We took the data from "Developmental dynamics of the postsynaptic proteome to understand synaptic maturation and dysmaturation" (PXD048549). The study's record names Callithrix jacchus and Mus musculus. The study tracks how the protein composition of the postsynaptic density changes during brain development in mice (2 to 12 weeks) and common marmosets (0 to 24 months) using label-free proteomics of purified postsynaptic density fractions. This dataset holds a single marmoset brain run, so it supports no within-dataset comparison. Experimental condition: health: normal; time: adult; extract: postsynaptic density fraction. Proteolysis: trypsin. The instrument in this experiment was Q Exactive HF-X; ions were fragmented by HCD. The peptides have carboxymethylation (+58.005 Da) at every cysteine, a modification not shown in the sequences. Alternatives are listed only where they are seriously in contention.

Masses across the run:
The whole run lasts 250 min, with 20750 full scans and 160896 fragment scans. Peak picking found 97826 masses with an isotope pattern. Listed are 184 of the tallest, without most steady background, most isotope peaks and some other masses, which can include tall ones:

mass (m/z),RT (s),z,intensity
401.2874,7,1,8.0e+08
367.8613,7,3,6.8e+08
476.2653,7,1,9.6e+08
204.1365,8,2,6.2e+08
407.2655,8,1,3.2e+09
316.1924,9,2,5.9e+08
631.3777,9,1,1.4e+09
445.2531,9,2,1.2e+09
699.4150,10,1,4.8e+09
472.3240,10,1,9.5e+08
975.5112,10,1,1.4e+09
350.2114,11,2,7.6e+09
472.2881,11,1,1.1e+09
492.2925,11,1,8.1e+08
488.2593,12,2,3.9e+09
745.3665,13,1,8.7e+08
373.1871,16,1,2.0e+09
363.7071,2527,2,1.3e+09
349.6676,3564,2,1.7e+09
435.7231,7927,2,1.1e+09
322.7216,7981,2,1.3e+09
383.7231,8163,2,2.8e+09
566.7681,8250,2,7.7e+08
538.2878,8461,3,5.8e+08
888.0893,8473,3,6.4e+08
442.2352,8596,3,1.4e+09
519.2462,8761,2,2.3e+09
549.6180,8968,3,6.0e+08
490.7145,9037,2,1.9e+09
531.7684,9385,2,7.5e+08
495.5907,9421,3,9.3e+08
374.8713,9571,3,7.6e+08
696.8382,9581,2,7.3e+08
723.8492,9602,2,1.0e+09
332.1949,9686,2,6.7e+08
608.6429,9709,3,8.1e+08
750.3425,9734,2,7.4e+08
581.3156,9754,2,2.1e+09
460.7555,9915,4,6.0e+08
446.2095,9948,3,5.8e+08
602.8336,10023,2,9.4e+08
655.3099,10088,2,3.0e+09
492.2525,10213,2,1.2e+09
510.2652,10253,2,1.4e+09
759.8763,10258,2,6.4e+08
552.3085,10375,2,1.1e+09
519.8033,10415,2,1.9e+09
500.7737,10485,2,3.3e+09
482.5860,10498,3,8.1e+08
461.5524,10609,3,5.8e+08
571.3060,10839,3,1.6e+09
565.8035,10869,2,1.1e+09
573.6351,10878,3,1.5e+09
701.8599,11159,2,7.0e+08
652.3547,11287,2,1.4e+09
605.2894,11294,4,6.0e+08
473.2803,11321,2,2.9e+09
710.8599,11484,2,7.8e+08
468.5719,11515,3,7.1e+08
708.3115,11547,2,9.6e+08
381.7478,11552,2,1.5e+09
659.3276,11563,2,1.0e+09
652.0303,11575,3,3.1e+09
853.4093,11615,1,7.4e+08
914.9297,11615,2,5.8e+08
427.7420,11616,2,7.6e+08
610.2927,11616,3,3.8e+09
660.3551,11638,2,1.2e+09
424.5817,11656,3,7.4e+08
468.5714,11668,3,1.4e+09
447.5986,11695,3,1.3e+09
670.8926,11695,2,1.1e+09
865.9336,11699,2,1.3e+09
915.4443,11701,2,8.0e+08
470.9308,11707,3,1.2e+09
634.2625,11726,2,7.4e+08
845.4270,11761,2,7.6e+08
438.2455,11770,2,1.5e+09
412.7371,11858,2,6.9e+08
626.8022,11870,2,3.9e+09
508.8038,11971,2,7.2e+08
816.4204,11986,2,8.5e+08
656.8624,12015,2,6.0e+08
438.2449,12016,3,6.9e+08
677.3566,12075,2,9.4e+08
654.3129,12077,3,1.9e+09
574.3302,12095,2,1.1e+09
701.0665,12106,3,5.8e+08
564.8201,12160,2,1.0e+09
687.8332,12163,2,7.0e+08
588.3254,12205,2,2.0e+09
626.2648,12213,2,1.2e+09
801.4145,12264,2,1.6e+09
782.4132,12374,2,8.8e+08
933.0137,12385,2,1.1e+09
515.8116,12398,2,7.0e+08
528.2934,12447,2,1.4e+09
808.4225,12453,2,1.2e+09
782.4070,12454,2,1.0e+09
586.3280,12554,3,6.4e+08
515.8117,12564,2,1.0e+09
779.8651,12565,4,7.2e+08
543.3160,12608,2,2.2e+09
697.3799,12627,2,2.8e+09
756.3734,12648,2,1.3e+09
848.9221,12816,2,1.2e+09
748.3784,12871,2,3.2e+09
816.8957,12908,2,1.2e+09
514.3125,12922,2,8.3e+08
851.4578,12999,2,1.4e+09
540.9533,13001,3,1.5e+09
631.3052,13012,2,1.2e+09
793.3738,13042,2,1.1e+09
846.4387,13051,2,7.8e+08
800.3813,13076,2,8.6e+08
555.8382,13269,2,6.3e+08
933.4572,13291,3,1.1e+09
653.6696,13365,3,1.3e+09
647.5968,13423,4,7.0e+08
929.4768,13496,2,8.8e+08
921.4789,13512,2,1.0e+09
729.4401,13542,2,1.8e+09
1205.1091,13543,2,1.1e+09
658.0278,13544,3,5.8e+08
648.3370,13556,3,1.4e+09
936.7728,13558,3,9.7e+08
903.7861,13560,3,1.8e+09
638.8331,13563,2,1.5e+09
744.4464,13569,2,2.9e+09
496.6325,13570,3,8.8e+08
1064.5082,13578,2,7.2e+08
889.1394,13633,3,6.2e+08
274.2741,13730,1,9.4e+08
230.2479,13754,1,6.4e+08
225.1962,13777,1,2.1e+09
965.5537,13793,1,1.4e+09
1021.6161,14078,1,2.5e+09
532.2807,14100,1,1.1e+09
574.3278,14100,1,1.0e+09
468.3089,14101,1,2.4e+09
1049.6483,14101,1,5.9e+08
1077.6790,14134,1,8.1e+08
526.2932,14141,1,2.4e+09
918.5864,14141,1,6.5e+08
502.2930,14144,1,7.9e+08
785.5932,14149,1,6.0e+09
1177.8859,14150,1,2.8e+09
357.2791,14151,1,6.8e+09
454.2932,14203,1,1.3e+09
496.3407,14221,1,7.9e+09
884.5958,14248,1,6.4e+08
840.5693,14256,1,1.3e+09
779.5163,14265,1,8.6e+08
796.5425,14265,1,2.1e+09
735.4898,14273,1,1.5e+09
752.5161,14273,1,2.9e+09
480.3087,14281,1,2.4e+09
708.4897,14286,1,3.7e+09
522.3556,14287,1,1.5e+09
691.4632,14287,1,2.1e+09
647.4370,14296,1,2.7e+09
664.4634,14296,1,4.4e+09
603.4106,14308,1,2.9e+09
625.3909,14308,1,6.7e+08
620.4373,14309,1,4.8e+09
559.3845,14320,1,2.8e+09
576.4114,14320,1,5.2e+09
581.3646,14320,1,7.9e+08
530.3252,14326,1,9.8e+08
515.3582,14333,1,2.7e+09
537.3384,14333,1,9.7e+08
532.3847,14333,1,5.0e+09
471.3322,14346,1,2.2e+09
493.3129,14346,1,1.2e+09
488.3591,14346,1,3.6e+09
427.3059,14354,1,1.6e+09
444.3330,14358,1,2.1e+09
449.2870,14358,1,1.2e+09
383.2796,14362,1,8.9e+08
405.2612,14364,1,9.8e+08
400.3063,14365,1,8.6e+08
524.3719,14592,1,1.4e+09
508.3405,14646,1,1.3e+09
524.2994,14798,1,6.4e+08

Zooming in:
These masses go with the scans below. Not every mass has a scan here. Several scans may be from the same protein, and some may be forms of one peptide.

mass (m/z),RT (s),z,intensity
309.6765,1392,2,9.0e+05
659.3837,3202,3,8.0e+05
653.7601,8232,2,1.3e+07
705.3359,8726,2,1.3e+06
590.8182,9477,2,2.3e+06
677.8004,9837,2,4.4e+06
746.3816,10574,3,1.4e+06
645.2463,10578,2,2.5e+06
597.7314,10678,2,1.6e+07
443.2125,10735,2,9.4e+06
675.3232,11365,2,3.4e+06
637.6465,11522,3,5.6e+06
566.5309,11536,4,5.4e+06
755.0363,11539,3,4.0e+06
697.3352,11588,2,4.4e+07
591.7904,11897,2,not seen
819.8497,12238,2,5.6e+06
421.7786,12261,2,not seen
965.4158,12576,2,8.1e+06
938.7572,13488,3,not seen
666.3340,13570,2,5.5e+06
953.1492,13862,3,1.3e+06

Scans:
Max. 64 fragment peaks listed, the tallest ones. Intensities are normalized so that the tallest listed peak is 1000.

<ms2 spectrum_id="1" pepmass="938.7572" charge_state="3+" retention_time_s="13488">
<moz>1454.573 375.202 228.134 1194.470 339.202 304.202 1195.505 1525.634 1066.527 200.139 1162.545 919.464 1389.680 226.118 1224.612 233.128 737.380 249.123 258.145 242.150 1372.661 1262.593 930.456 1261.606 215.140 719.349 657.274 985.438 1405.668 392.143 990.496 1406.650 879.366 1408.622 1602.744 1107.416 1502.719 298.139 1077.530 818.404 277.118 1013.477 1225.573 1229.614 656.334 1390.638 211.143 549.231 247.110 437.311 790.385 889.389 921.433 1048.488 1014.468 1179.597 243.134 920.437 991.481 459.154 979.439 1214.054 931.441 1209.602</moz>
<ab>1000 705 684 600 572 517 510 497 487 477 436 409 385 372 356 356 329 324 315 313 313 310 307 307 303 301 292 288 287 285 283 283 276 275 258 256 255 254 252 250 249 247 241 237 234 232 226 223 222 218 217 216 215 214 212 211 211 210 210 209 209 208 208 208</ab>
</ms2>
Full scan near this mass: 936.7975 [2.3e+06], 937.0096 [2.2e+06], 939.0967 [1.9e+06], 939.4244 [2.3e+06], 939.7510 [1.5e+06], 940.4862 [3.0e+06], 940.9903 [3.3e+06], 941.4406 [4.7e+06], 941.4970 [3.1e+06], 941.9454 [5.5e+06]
Peptide call: SATASDAAPLQYLAPYSGCSMGEYFR
Match confidence: 0.75
From: ATP synthase subunit alpha (ATP5A1, U3EFQ6), if the peptide is right
Fragment matches:
- y12, 1454.573
- y10, 1194.470
- y13, 1525.634
- b8-18, 657.274
- y9, 1107.416
- b11, 1013.477
- y7, 889.389
- y3^2, 243.134

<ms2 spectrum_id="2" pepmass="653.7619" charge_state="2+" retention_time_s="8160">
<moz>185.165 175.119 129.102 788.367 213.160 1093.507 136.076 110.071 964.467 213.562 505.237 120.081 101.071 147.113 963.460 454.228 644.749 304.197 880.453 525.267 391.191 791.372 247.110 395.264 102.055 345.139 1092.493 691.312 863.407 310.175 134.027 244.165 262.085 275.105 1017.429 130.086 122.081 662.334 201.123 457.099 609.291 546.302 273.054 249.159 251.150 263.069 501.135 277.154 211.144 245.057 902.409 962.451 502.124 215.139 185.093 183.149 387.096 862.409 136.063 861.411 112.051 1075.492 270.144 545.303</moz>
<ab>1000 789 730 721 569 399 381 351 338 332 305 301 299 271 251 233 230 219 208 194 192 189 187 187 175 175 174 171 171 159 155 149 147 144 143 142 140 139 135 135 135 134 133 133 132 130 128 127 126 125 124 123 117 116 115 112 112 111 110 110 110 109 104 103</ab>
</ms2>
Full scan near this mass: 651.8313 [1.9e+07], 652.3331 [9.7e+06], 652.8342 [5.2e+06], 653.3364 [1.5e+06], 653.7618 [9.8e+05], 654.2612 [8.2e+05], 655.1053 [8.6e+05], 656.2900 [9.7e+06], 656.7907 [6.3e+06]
Peptide call: QCDNPWNTDR
Match confidence: 0.99
From: Transporter (SLC6A1, A0A8I3WYE7)
Fragment matches:
- y1, 175.119
- y6, 788.367
- y4, 505.237
- a1, 101.071
- parent-18^2, 644.749
- y3, 391.191
- y5, 691.312
- a2, 262.085
- y8, 1017.429
- b2-17, 273.054
- b4-18, 501.135
- y7, 902.409
- b4-17, 502.124
- b3-18, 387.096

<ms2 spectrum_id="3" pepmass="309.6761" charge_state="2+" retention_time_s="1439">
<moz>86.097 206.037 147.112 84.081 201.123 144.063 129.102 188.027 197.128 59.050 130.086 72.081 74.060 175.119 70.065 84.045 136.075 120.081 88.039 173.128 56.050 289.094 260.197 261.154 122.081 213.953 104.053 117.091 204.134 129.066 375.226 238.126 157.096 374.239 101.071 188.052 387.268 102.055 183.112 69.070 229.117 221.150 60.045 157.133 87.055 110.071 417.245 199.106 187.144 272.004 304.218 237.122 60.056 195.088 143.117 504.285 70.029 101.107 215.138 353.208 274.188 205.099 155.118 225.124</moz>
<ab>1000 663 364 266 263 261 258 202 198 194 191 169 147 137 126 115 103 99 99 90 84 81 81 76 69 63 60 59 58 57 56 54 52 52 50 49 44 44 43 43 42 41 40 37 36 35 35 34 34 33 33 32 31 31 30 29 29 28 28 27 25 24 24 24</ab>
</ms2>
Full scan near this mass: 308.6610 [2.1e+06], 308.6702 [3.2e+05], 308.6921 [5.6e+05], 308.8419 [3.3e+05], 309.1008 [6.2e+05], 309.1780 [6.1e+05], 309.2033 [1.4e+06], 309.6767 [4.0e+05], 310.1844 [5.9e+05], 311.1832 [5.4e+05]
Peptide call: no peptide assigned

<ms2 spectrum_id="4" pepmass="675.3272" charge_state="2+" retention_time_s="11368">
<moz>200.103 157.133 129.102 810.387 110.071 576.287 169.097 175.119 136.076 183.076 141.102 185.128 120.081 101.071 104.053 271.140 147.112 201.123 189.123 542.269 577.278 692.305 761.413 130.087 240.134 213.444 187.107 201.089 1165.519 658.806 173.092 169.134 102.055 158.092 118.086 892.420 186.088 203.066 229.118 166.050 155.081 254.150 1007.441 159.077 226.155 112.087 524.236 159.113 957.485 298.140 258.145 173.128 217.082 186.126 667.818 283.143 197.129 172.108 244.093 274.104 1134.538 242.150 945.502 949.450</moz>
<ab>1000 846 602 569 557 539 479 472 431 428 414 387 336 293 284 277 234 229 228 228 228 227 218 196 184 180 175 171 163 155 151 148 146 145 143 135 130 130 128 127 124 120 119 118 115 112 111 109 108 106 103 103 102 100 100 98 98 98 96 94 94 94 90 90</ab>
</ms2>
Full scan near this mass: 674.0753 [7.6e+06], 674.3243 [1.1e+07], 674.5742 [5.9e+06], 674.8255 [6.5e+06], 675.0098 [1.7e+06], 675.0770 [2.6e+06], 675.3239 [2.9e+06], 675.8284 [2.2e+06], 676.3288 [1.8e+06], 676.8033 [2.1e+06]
Peptide call: AISADSIDGICAR
Match confidence: 0.90
From: DCN1-like protein 3 (Dcun1d3, Q8K0V2, Mus musculus)
Fragment matches:
- a2, 157.133
- y1, 175.119
- b2, 185.128
- y5, 577.278
- y6, 692.305
- y11, 1165.519
- y1-17, 158.092
- y8, 892.420
- b3-18, 254.150
- y9, 1007.441
- immonium R-17, 112.087

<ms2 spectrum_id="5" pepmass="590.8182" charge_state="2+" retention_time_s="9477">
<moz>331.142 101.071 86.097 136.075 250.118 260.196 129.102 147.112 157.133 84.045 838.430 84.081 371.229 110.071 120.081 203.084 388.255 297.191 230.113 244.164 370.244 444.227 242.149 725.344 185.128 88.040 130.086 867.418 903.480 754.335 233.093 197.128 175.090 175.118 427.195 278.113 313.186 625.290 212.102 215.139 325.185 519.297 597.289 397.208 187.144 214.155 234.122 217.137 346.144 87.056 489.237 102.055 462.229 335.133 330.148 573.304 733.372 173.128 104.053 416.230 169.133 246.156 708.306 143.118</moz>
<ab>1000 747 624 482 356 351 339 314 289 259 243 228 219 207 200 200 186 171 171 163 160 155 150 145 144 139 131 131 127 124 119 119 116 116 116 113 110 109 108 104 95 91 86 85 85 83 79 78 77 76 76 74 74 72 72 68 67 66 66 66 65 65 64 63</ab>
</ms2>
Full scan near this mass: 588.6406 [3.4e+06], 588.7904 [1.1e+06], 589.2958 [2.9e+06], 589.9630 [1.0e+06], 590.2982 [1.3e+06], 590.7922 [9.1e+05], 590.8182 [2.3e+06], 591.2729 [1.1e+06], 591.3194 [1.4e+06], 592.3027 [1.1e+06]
Peptide call: AGTILQEASYK
Match confidence: 0.90
From: Coronin (CORO2A, A0A5K1TU56)
Fragment matches:
- a2, 101.071
- immonium L/I, 86.097
- immonium Y, 136.075
- y1-18, 129.102
- y1, 147.112
- immonium E-18, 84.045
- y7, 838.430
- immonium K-17, 84.081
- b3, 230.113
- y6, 725.344
- y1-17, 130.086
- b3-18, 212.102
- b4-18, 325.185
- y5, 597.289
- y3, 397.208
- immonium E, 102.055

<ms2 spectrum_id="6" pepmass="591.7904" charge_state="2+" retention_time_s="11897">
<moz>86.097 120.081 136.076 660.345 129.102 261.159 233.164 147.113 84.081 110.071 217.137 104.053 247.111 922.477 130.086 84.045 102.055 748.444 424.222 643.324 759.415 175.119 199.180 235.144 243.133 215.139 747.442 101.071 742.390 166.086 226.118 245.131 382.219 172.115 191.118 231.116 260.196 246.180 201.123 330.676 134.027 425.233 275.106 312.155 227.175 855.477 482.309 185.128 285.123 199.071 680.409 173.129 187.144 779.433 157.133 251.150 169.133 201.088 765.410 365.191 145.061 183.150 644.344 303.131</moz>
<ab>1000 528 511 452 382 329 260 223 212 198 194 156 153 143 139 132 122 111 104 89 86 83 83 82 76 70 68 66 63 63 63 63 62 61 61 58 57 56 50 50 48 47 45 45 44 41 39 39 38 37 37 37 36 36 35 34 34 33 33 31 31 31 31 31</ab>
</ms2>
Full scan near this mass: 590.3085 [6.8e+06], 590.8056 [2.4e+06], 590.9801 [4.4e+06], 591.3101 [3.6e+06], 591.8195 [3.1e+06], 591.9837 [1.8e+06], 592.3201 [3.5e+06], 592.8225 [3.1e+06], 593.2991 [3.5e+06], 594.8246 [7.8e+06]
Peptide call: LCEGFSEVLK
Match confidence: 0.90
From: Coiled-coil-helix-coiled-coil-helix domain-containing protein 2, mitochondrial (LOC118147701, F7HEZ2)
Fragment matches:
- immonium L/I, 86.097
- immonium F, 120.081
- y1-18, 129.102
- y1, 147.113
- immonium K-17, 84.081
- a2, 247.111
- y1-17, 130.086
- immonium E-18, 84.045
- immonium E, 102.055
- y2, 260.196
- b2, 275.106
- y7, 779.433

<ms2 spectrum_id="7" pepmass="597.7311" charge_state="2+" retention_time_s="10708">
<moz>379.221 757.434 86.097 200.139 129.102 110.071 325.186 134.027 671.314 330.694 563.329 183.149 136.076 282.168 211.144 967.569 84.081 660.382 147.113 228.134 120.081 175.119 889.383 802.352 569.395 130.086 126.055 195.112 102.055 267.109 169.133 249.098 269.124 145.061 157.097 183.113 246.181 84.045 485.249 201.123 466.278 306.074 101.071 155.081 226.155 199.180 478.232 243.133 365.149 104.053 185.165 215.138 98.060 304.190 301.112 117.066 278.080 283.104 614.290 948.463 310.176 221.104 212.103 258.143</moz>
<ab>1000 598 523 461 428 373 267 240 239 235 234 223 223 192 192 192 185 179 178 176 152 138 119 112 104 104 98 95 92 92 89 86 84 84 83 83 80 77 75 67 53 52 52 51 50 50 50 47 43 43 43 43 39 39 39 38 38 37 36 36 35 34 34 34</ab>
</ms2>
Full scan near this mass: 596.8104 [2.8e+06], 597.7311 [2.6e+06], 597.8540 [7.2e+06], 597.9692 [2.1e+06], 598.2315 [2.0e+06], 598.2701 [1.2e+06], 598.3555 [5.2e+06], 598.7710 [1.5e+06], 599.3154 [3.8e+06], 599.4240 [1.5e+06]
Peptide call: SGCSMGEYFR
Match confidence: 0.90
From: ATP synthase subunit alpha (ATP5A1, U3EFQ6)
Fragment matches:
- y5, 671.314
- immonium Y, 136.076
- immonium F, 120.081
- y1, 175.119
- y7, 889.383
- y6, 802.352
- immonium E, 102.055
- b2, 145.061
- immonium E-18, 84.045
- y3, 485.249
- b3, 306.074
- immonium M, 104.053
- a2, 117.066
- a3, 278.080
- y4, 614.290

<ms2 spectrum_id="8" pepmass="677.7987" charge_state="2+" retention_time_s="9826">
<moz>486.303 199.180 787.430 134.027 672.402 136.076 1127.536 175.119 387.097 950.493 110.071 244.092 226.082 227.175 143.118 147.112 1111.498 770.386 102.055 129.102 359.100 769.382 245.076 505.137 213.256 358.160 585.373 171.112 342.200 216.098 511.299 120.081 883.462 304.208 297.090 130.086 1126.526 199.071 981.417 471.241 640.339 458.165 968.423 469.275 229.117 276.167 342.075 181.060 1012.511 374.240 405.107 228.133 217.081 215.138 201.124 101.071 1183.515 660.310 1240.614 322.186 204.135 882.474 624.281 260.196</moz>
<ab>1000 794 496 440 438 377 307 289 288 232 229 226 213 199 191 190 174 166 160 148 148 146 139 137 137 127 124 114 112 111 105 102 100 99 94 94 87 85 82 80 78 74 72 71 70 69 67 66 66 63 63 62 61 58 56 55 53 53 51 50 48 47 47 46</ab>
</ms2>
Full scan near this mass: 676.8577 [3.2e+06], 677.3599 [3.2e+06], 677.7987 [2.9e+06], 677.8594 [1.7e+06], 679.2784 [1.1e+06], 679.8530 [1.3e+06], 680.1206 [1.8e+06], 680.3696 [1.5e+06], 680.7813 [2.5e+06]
Peptide call: ENCYDSVPITR
Match confidence: 0.99
From: Coronin (CORO2A, A0A5K1TU56)
Fragment matches:
- y4, 486.303
- y7, 787.430
- y6, 672.402
- immonium Y, 136.076
- y1, 175.119
- b3-18, 387.097
- y8, 950.493
- b2, 244.092
- b2-18, 226.082
- y9, 1111.498
- a1, 102.055
- y5, 585.373
- a2, 216.098
- y4-17, 469.275
- y2, 276.167
- b3, 405.107
- internal-IT, 215.138
Further peaks fit a co-eluting peptide: ILDEIEEHNIK (2+, m/z 676.86): y1 147.112, b2 227.175, y2 260.196, b3 342.200, y3 374.240, b4 471.241, y4 511.299, y5 640.339, y6 769.382

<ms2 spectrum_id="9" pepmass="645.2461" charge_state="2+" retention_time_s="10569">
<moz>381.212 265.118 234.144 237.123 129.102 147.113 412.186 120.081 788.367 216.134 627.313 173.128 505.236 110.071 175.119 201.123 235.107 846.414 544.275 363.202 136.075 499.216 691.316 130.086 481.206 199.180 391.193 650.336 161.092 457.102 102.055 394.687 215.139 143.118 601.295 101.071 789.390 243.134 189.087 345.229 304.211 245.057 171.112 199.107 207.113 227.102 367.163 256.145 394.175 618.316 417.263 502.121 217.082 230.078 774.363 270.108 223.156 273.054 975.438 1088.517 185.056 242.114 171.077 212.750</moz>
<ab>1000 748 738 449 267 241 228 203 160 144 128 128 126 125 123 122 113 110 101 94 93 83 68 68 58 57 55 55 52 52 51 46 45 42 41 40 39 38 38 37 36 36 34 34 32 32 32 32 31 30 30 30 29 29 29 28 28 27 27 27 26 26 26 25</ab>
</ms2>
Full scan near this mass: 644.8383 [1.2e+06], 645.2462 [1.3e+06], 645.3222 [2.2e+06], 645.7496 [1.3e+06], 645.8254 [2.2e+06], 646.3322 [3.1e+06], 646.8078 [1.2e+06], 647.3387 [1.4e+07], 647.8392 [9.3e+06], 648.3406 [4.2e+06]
Against scan 2, this peptide measures about 17.03 Da lighter. Shared peaks include that scan's y1, y3, y4, y5 and y6.
Peptide call: (pyro)-QCDNPWNTDR
Match confidence: 0.90
From: Transporter (SLC6A1, A0A8I3WYE7)
Fragment matches:
- y6, 788.367
- y4, 505.236
- y1, 175.119
- y5, 691.316
- y3, 391.193
- y6^2, 394.687
- immonium Q, 101.071
- a2, 245.057
- b4, 502.121
- b2, 273.054

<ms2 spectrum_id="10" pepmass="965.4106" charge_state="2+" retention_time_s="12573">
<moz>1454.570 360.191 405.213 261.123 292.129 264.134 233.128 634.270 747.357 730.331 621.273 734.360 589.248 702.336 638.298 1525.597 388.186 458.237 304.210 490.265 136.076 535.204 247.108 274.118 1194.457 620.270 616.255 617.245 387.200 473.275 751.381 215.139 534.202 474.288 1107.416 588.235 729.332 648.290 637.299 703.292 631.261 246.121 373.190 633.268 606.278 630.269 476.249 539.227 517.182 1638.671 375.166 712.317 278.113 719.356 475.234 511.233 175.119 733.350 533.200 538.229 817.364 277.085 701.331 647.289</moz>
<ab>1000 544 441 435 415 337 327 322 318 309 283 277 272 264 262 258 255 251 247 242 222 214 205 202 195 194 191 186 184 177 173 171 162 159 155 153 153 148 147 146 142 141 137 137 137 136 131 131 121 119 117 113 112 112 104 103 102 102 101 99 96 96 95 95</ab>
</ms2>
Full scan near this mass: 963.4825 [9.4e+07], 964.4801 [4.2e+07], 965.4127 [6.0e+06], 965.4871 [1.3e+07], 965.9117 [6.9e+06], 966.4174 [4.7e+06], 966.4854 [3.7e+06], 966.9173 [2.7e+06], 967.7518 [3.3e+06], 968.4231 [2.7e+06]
Peptide call: QYLAPYSGCSMGEYFR
Match confidence: 0.90
From: ATP synthase subunit alpha (ATP5A1, U3EFQ6)
Fragment matches:
- y12, 1454.570
- b3, 405.213
- b2, 292.129
- a2, 264.134
- y13, 1525.597
- b3-17, 388.186
- b4-18, 458.237
- immonium Y, 136.076
- b2-18, 274.118
- y10, 1194.457
- b3-18, 387.200
- y9, 1107.416
- b4, 476.249
- y14, 1638.671
- y1, 175.119

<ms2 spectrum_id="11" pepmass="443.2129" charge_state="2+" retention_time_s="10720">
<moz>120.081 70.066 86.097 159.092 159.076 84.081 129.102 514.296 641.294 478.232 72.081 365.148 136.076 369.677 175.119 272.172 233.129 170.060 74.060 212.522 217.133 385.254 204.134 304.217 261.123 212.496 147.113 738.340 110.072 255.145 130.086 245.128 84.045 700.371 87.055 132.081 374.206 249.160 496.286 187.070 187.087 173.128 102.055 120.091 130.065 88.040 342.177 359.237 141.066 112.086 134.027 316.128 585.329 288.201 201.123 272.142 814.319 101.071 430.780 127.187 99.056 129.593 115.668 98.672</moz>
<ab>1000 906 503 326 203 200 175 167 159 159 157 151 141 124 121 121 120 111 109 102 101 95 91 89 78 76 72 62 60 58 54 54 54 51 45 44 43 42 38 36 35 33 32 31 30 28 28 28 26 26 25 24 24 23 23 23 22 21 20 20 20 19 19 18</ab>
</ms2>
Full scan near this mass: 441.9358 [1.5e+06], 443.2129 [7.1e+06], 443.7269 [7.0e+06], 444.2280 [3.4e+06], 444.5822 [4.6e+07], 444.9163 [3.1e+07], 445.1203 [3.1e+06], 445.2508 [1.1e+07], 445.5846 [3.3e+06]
Peptide call: FPYLCGK
Match confidence: 0.99
From: Transporter (SLC6A1, A0A8I3WYE7)
Fragment matches:
- immonium F, 120.081
- immonium P, 70.066
- immonium L/I, 86.097
- immonium K-17, 84.081
- y1-18, 129.102
- y5, 641.294
- y4, 478.232
- y3, 365.148
- immonium Y, 136.076
- y6^2, 369.677
- internal-PY-28, 233.129
- a2, 217.133
- y2, 204.134
- internal-PY, 261.123
- y1, 147.113
- y6, 738.340
- y1-17, 130.086
- b2, 245.128
- internal-PYL, 374.206

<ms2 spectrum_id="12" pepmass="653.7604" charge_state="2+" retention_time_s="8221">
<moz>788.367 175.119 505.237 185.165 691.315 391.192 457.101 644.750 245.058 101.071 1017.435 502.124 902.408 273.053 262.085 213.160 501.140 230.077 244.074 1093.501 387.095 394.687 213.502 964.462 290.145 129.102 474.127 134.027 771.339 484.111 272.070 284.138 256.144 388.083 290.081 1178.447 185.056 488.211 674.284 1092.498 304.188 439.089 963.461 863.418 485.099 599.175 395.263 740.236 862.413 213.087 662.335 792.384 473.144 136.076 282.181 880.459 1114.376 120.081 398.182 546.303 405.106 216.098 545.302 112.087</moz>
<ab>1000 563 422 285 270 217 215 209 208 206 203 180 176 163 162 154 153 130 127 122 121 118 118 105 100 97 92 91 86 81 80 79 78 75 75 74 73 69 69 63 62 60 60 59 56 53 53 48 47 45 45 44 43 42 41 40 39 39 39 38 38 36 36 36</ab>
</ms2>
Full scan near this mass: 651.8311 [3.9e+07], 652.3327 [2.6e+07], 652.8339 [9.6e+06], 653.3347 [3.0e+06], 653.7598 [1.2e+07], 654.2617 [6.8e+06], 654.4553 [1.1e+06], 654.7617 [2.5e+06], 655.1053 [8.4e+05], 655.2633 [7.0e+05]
The same precursor as scan 2. The peaks in common include that scan's y1, y3, y4, y5, y6, y7 and y8.
Peptide call: QCDNPWNTDR
Match confidence: 0.99
From: Transporter (SLC6A1, A0A8I3WYE7)
Fragment matches:
- y6, 788.367
- y1, 175.119
- y4, 505.237
- y5, 691.315
- y3, 391.192
- parent-18^2, 644.750
- a1, 101.071
- y8, 1017.435
- b4-17, 502.124
- y7, 902.408
- b2-17, 273.053
- a2, 262.085
- b4-18, 501.140
- internal-DN, 230.077
- b3-18, 387.095
- y6^2, 394.687
- y2, 290.145
- y6-17, 771.339
- b2-18, 272.070
- internal-PW, 284.138
- internal-PW-28, 256.144
- b3-17, 388.083
- b2, 290.081
- y9, 1178.447
- y4-17, 488.211
- y5-17, 674.284
- b5-17, 599.175
- internal-NPW, 398.182
- b3, 405.106
- internal-NT, 216.098
- immonium R-17, 112.087

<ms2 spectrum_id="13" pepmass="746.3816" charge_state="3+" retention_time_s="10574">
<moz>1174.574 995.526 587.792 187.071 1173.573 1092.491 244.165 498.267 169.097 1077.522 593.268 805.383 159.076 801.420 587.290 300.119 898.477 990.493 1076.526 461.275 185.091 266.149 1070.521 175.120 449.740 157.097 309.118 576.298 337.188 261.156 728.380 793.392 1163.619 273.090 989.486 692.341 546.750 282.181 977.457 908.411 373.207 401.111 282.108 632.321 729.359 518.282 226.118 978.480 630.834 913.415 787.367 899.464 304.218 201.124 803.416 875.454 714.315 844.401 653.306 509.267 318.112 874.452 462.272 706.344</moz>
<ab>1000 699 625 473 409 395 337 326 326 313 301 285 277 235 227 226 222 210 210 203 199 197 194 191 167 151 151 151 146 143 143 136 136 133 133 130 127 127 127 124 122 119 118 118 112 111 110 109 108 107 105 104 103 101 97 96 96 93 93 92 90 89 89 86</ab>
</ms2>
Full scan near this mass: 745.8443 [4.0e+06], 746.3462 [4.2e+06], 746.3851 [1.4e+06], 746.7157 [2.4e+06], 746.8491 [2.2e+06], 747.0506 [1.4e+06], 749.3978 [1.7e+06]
Peptide call: TAPPAAPAGEGGPPAPPPNLTSNR
Match confidence: 0.90
From: Vesicle associated membrane protein 2 (VAMP2, F7IDU8)
Fragment matches:
- y9, 995.526
- y9^2, 498.267
- y7, 801.420
- y8, 898.477
- y1, 175.120
- y8^2, 449.740
- y11, 1163.619
- b12, 977.457
- y12^2, 630.834
- b6, 509.267

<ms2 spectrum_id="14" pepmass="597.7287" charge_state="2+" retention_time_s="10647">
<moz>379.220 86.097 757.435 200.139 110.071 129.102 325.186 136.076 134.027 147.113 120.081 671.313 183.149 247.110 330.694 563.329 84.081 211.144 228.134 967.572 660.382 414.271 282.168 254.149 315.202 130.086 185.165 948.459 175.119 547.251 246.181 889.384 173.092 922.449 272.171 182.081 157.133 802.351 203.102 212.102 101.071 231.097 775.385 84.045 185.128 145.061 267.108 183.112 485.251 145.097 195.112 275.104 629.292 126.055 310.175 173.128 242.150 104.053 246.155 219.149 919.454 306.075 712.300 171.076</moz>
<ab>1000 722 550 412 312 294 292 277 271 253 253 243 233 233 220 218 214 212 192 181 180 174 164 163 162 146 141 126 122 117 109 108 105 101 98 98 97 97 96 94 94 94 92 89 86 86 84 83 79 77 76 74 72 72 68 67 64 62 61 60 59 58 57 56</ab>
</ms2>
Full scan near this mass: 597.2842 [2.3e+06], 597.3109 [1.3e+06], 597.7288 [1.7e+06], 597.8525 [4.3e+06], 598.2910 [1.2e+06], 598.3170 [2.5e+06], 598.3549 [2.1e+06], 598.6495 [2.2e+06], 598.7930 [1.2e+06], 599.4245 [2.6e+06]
The same precursor as scan 7. The peaks in common include that scan's b2, b3, y1, y3, y5, y6 and y7.
Peptide call: SGCSMGEYFR
Match confidence: 0.85
From: ATP synthase subunit alpha (ATP5A1, U3EFQ6)
Fragment matches:
- immonium Y, 136.076
- immonium F, 120.081
- y5, 671.313
- y1, 175.119
- y7, 889.384
- y6, 802.351
- immonium E-18, 84.045
- b2, 145.061
- y3, 485.251
- immonium M, 104.053
- b3, 306.075

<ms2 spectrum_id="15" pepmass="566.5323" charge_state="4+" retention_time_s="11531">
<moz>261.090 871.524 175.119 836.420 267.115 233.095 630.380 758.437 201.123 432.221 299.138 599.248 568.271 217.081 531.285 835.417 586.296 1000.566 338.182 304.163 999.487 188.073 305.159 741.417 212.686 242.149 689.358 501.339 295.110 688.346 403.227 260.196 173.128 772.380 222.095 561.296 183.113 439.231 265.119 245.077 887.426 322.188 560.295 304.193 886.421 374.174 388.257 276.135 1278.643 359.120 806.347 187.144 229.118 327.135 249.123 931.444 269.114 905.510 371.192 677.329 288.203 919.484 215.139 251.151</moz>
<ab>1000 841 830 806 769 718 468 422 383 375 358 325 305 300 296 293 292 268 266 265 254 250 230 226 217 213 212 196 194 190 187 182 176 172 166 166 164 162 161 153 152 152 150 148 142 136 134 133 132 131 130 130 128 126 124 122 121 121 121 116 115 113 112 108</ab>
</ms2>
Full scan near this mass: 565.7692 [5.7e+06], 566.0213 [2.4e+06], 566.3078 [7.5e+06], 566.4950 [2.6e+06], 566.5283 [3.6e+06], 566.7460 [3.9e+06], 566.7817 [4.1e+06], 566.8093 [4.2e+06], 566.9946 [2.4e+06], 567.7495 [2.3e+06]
Peptide call: YYEVSTNKPHLSYLTEYR
Match confidence: 0.90
From: Coronin (CORO2A, A0A5K1TU56)
Fragment matches:
- y1, 175.119
- a2, 299.138
- y4, 568.271
- y2, 338.182
- y10, 1278.643
- b2, 327.135
- y7, 931.444
Further peaks fit a co-eluting peptide: MELQEIQLK (2+, m/z 566.31): y2 260.196, b2 261.090, b3 374.174, y3 388.257, y4 501.339, y5 630.380, y6 758.437, y7 871.524, y8 1000.566

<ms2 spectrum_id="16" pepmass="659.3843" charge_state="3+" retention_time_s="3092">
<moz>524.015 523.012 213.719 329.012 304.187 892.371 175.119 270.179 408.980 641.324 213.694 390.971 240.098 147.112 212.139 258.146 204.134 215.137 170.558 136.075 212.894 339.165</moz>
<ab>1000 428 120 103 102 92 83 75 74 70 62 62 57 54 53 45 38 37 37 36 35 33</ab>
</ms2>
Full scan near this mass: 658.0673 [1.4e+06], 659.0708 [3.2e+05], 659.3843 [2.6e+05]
Peptide call: no reliable match

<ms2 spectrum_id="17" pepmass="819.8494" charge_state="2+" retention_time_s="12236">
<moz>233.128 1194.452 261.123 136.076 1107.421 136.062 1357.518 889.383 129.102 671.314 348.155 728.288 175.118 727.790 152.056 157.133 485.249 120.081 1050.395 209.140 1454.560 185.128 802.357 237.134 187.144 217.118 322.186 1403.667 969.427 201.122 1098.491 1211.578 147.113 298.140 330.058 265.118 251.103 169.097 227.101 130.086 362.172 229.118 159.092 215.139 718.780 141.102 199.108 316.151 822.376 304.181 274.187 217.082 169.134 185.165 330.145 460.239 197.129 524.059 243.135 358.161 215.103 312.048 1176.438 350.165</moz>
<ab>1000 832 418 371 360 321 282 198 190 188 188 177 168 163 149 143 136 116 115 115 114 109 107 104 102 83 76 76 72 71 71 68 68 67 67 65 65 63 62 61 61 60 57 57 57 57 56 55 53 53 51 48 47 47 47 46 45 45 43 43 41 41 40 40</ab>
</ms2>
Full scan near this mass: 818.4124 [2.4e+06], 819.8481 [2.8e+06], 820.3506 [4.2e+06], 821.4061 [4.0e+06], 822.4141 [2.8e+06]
Relative to scan 10, this peptide measures about 291.12 Da lighter. Shared peaks include scan 10's y1, y9, y10 and y12. Moved by the same mass: scan 10's b4 to 185.128 (b2 here).
Peptide call: LAPYSGCSMGEYFR
Match confidence: 0.99
From: ATP synthase subunit alpha (ATP5A1, U3EFQ6)
Fragment matches:
- internal-PY-28, 233.128
- y10, 1194.452
- internal-PY, 261.123
- immonium Y, 136.076
- y9, 1107.421
- y11, 1357.518
- y7, 889.383
- y5, 671.314
- internal-PYS, 348.155
- y12^2 iso1, 728.288
- y1, 175.118
- y12^2, 727.790
- a2, 157.133
- y3, 485.249
- immonium F, 120.081
- y8, 1050.395
- y12, 1454.560
- b2, 185.128
- y6, 802.357
- y2, 322.186
- internal-YS, 251.103
- internal-AP, 169.097
- y12-18^2, 718.780
- internal-AP-28, 141.102
- internal-PYS-18, 330.145
- y10-18, 1176.438

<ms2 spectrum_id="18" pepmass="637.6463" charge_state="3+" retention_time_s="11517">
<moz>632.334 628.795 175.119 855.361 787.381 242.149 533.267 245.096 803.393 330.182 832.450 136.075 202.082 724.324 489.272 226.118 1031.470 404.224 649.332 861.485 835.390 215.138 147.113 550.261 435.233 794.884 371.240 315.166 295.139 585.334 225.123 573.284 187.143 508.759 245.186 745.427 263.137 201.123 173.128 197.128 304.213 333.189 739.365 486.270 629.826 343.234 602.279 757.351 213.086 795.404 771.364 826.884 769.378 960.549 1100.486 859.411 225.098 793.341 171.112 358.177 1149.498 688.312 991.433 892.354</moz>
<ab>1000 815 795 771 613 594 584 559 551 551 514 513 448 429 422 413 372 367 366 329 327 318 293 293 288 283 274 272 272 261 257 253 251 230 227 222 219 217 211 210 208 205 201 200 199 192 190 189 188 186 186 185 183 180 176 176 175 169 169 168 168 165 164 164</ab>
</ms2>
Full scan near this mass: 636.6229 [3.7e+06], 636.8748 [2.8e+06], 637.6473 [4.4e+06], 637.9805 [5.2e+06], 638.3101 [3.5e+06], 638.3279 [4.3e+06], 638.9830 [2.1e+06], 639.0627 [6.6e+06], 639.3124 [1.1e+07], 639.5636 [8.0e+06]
Peptide call: LQQTQAQVDEVVDIM(ox)R + a sodium ion in place of a proton (+21.982 Da) (site open)
Match confidence: 0.40
From: Vesicle associated membrane protein 2 (VAMP2, F7IDU8), if the peptide is right
Fragment matches:
- y1, 175.119
- b2, 242.149
- y14-64^2, 803.393
- y5, 649.332
- y14^2, 835.390
- y4, 550.261
- y3, 435.233
- y3-64, 371.240
- y5-64, 585.334
- b2-17, 225.123
- y13-64^2, 739.365
- y13^2, 771.364
- y14-17^2, 826.884

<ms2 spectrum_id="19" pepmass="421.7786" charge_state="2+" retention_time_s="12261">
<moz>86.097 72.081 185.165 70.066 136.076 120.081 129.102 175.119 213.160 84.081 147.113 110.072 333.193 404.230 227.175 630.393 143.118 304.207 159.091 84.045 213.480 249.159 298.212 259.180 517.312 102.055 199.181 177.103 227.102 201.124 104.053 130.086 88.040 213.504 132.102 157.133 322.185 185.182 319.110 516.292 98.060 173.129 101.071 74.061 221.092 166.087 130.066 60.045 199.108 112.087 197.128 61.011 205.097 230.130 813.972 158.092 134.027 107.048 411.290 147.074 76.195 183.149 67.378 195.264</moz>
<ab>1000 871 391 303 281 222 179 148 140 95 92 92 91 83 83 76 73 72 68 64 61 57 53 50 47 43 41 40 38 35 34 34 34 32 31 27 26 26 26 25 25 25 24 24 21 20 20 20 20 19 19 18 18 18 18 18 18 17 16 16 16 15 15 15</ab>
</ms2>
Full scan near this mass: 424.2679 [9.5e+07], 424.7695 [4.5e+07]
Peptide call: VLLLAWK
Match confidence: 0.90
Alternative assignments: VLIIAWK (prob. 0.10)
I/L variants: identical fragment masses.
From: DCN1-like protein 3 (Dcun1d3, Q8K0V2, Mus musculus) (or a close relative)
Fragment matches, assuming the first:
- immonium L/I, 86.097
- immonium V, 72.081
- a2, 185.165
- y1-18, 129.102
- b2, 213.160
- immonium K-17, 84.081
- y1, 147.113
- y2, 333.193
- y3, 404.230
- internal-LL, 227.175
- y5, 630.393
- immonium W, 159.091
- internal-LLA, 298.212
- y4, 517.312
- internal-LL-28, 199.181
- y1-17, 130.086

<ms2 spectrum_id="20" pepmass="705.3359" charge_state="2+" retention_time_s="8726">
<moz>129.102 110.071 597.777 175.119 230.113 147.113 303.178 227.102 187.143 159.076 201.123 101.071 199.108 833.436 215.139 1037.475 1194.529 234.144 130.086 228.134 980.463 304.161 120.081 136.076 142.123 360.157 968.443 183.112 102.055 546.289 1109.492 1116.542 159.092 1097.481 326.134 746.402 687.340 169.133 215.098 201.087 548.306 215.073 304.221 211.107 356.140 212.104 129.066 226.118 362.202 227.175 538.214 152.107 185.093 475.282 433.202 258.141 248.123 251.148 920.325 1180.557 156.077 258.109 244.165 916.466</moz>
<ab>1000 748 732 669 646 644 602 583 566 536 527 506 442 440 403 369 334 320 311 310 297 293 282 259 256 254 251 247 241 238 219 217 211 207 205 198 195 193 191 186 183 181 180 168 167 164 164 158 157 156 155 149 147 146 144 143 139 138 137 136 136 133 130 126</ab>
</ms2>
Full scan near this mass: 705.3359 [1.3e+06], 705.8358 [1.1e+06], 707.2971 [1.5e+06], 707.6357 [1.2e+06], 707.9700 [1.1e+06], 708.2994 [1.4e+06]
Peptide call: TGAAEM(ox)SSILEER
Match confidence: 0.99
From: ATP synthase subunit alpha (ATP5A1, U3EFQ6)
Fragment matches:
- y1, 175.119
- b3, 230.113
- b2, 159.076
- y7, 833.436
- y8, 980.463
- y2, 304.161
- immonium E, 102.055
- y4, 546.289
- y6, 746.402
- b3-18, 212.104
- y3, 433.202
- y10, 1180.557
- y8-64, 916.466

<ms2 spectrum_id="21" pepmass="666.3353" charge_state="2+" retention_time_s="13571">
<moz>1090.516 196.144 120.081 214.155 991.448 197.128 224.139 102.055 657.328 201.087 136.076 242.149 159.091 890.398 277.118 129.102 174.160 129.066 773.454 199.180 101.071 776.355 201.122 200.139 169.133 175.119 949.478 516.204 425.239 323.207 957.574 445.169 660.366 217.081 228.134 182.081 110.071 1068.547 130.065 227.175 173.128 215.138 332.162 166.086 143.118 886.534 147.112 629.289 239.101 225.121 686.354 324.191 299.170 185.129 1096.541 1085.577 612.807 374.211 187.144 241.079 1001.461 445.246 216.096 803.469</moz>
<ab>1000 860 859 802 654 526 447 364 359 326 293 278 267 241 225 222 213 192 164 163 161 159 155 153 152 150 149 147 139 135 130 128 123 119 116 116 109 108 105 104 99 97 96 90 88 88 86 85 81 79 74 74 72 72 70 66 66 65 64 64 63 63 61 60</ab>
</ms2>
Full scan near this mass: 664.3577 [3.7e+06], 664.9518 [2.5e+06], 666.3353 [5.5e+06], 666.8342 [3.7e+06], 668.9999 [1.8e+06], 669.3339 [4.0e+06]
Peptide call: QIVTNFLAGFEA with a sodium ion in place of a proton (+21.982 Da) (unlocalised)
Match confidence: 0.90
From: ATP synthase subunit alpha (ATP5A1, U3EFQ6)
Fragment matches:
- y10, 1090.516
- immonium F, 120.081
- a2, 214.155
- y9, 991.448
- b2-18, 224.139
- parent-18^2, 657.328
- b2, 242.149
- y8, 890.398
- internal-AG, 129.066
- a1, 101.071
- y7, 776.355
- internal-VT, 201.122
- y5, 516.204
- b4-17, 425.239
- b3-18, 323.207
- y4, 445.169
- internal-VT-28, 173.128
- y6, 629.289
- b2-17, 225.121
- b6-17, 686.354
- b3-17, 324.191
- internal-LA, 185.129
- y2, 241.079
- internal-TN, 216.096

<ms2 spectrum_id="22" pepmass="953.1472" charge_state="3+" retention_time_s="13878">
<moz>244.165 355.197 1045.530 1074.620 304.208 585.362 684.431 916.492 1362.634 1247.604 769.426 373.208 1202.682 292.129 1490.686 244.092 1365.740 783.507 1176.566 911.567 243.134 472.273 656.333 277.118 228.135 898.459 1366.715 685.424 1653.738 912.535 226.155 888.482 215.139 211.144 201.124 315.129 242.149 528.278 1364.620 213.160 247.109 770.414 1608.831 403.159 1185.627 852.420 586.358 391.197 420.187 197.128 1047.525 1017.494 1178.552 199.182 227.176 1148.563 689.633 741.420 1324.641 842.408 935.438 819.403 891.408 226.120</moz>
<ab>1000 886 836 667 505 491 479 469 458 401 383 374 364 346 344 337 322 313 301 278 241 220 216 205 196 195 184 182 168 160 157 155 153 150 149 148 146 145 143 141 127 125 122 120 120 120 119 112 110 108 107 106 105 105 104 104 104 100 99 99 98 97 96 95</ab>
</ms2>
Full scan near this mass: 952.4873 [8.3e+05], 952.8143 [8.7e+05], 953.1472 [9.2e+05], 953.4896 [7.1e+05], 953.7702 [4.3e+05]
Peptide call: ERLDQLFEM(ox)ADQYQYQVVLVEPK
Match confidence: 0.90
From: 2',3'-cyclic-nucleotide 3'-phosphodiesterase (Cnp, P16330, Mus musculus)
Fragment matches:
- y2, 244.165
- y3-18, 355.197
- y9, 1074.620
- y5, 585.362
- y6, 684.431
- y3, 373.208
- y10, 1202.682
- y11, 1365.740
- y7, 783.507
- y8, 911.567
- y4, 472.273
- y2-18, 226.155
- internal-ADQ, 315.129
- b11, 1364.620
- y13, 1608.831
- internal-YQV, 391.197
- internal-QYQ, 420.187
- b9, 1178.552

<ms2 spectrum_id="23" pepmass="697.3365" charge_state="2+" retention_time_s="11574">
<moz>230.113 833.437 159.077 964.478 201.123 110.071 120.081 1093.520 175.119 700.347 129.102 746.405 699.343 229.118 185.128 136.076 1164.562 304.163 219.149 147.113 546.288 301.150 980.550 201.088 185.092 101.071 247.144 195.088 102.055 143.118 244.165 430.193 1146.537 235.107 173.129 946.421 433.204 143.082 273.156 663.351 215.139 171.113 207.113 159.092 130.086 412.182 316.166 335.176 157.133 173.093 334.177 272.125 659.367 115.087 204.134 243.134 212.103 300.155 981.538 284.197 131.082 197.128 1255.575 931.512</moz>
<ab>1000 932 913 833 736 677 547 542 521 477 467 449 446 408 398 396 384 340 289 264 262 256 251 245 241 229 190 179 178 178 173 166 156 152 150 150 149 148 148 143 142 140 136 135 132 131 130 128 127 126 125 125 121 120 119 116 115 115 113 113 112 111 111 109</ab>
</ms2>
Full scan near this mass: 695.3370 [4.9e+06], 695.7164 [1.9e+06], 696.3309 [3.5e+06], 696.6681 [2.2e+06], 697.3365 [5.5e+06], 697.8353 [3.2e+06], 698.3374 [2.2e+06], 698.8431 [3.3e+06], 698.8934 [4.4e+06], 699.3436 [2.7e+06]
Compared with scan 20, the neutral mass is about 16.00 Da lighter. Recurring here: scan 20's b2, b3, y1, y2, y3, y4, y6 and y7. Shifted by that mass: that scan's y8 to 964.478, y10 to 1164.562.
Peptide call: TGAAEMSSILEER
Match confidence: 0.99
From: ATP synthase subunit alpha (ATP5A1, U3EFQ6)
Fragment matches:
- b3, 230.113
- y7, 833.437
- b2, 159.077
- y8, 964.478
- internal-SI, 201.123
- y9, 1093.520
- y1, 175.119
- y6, 746.405
- y10, 1164.562
- y2, 304.163
- y4, 546.288
- b4, 301.150
- internal-AE, 201.088
- immonium E, 102.055
- b5, 430.193
- y10-18, 1146.537
- internal-SI-28, 173.129
- y3, 433.204
- internal-AA, 143.082
- a4, 273.156
- internal-LE-28, 215.139
- b5-18, 412.182
- internal-AE-28, 173.093
- internal-AAE, 272.125
- y5, 659.367
- internal-AA-28, 115.087
- internal-LE, 243.134
- b3-18, 212.103
- a2, 131.082

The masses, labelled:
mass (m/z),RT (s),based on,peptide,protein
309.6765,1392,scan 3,unlabelled,-
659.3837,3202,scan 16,unlabelled,-
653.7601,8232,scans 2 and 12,QCDNPWNTDR,SLC6A1
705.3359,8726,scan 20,TGAAEM(ox)SSILEER,ATP5A1
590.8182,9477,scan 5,AGTILQEASYK,CORO2A
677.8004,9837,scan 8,ENCYDSVPITR,CORO2A
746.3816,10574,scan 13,TAPPAAPAGEGGPPAPPPNLTSNR,VAMP2
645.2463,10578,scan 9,(pyro)-QCDNPWNTDR,SLC6A1
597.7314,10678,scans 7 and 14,SGCSMGEYFR,ATP5A1
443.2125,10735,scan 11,FPYLCGK,SLC6A1
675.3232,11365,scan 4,AISADSIDGICAR,Dcun1d3
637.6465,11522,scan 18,"LQQTQAQVDEVVDIM(ox)R plus a sodium ion in place of a proton (+21.982 Da), site not determined (only a guess)","VAMP2, if the peptide is right"
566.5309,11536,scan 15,YYEVSTNKPHLSYLTEYR,CORO2A
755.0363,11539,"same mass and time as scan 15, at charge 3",YYEVSTNKPHLSYLTEYR,CORO2A
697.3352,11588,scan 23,TGAAEMSSILEER,ATP5A1
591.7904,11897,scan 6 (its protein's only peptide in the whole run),LCEGFSEVLK,"Coiled-coil-helix-coiled-coil-helix domain-containing protein 2, mitochondrial (F7HEZ2) (rests on one peptide)"
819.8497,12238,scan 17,LAPYSGCSMGEYFR,ATP5A1
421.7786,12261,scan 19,VLLLAWK,Dcun1d3 (or a close relative)
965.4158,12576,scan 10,QYLAPYSGCSMGEYFR,ATP5A1
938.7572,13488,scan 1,SATASDAAPLQYLAPYSGCSMGEYFR (uncertain),"ATP5A1, if the peptide is right"
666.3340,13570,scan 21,QIVTNFLAGFEA + a sodium ion in place of a proton (+21.982 Da) (site open),ATP5A1
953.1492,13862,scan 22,ERLDQLFEM(ox)ADQYQYQVVLVEPK,Cnp

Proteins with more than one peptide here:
- Scans 2, 9, 11 and 12: 2 peptides of Transporter (SLC6A1, A0A8I3WYE7). These scans cover residues 70-76 and 163-172 of its 625 residues.
- Scans 4 and 19: 2 peptides of DCN1-like protein 3 (Dcun1d3, Q8K0V2, Mus musculus). These scans cover residues 127-133 and 153-165 of its 304 residues. 1 of the peptides could also come from a close relative.
- Scans 5, 8 and 15: 3 peptides of Coronin (CORO2A, A0A5K1TU56). These scans cover residues 135-145, 323-333 and 409-426 of its 636 residues.
- Scans 7, 10, 14, 17, 20, 21 and 23: 5 peptides of ATP synthase subunit alpha (ATP5A1, U3EFQ6). These scans cover residues 46-58, 286-301 and 542-553 of its 553 residues. Scan 1 may belong here too.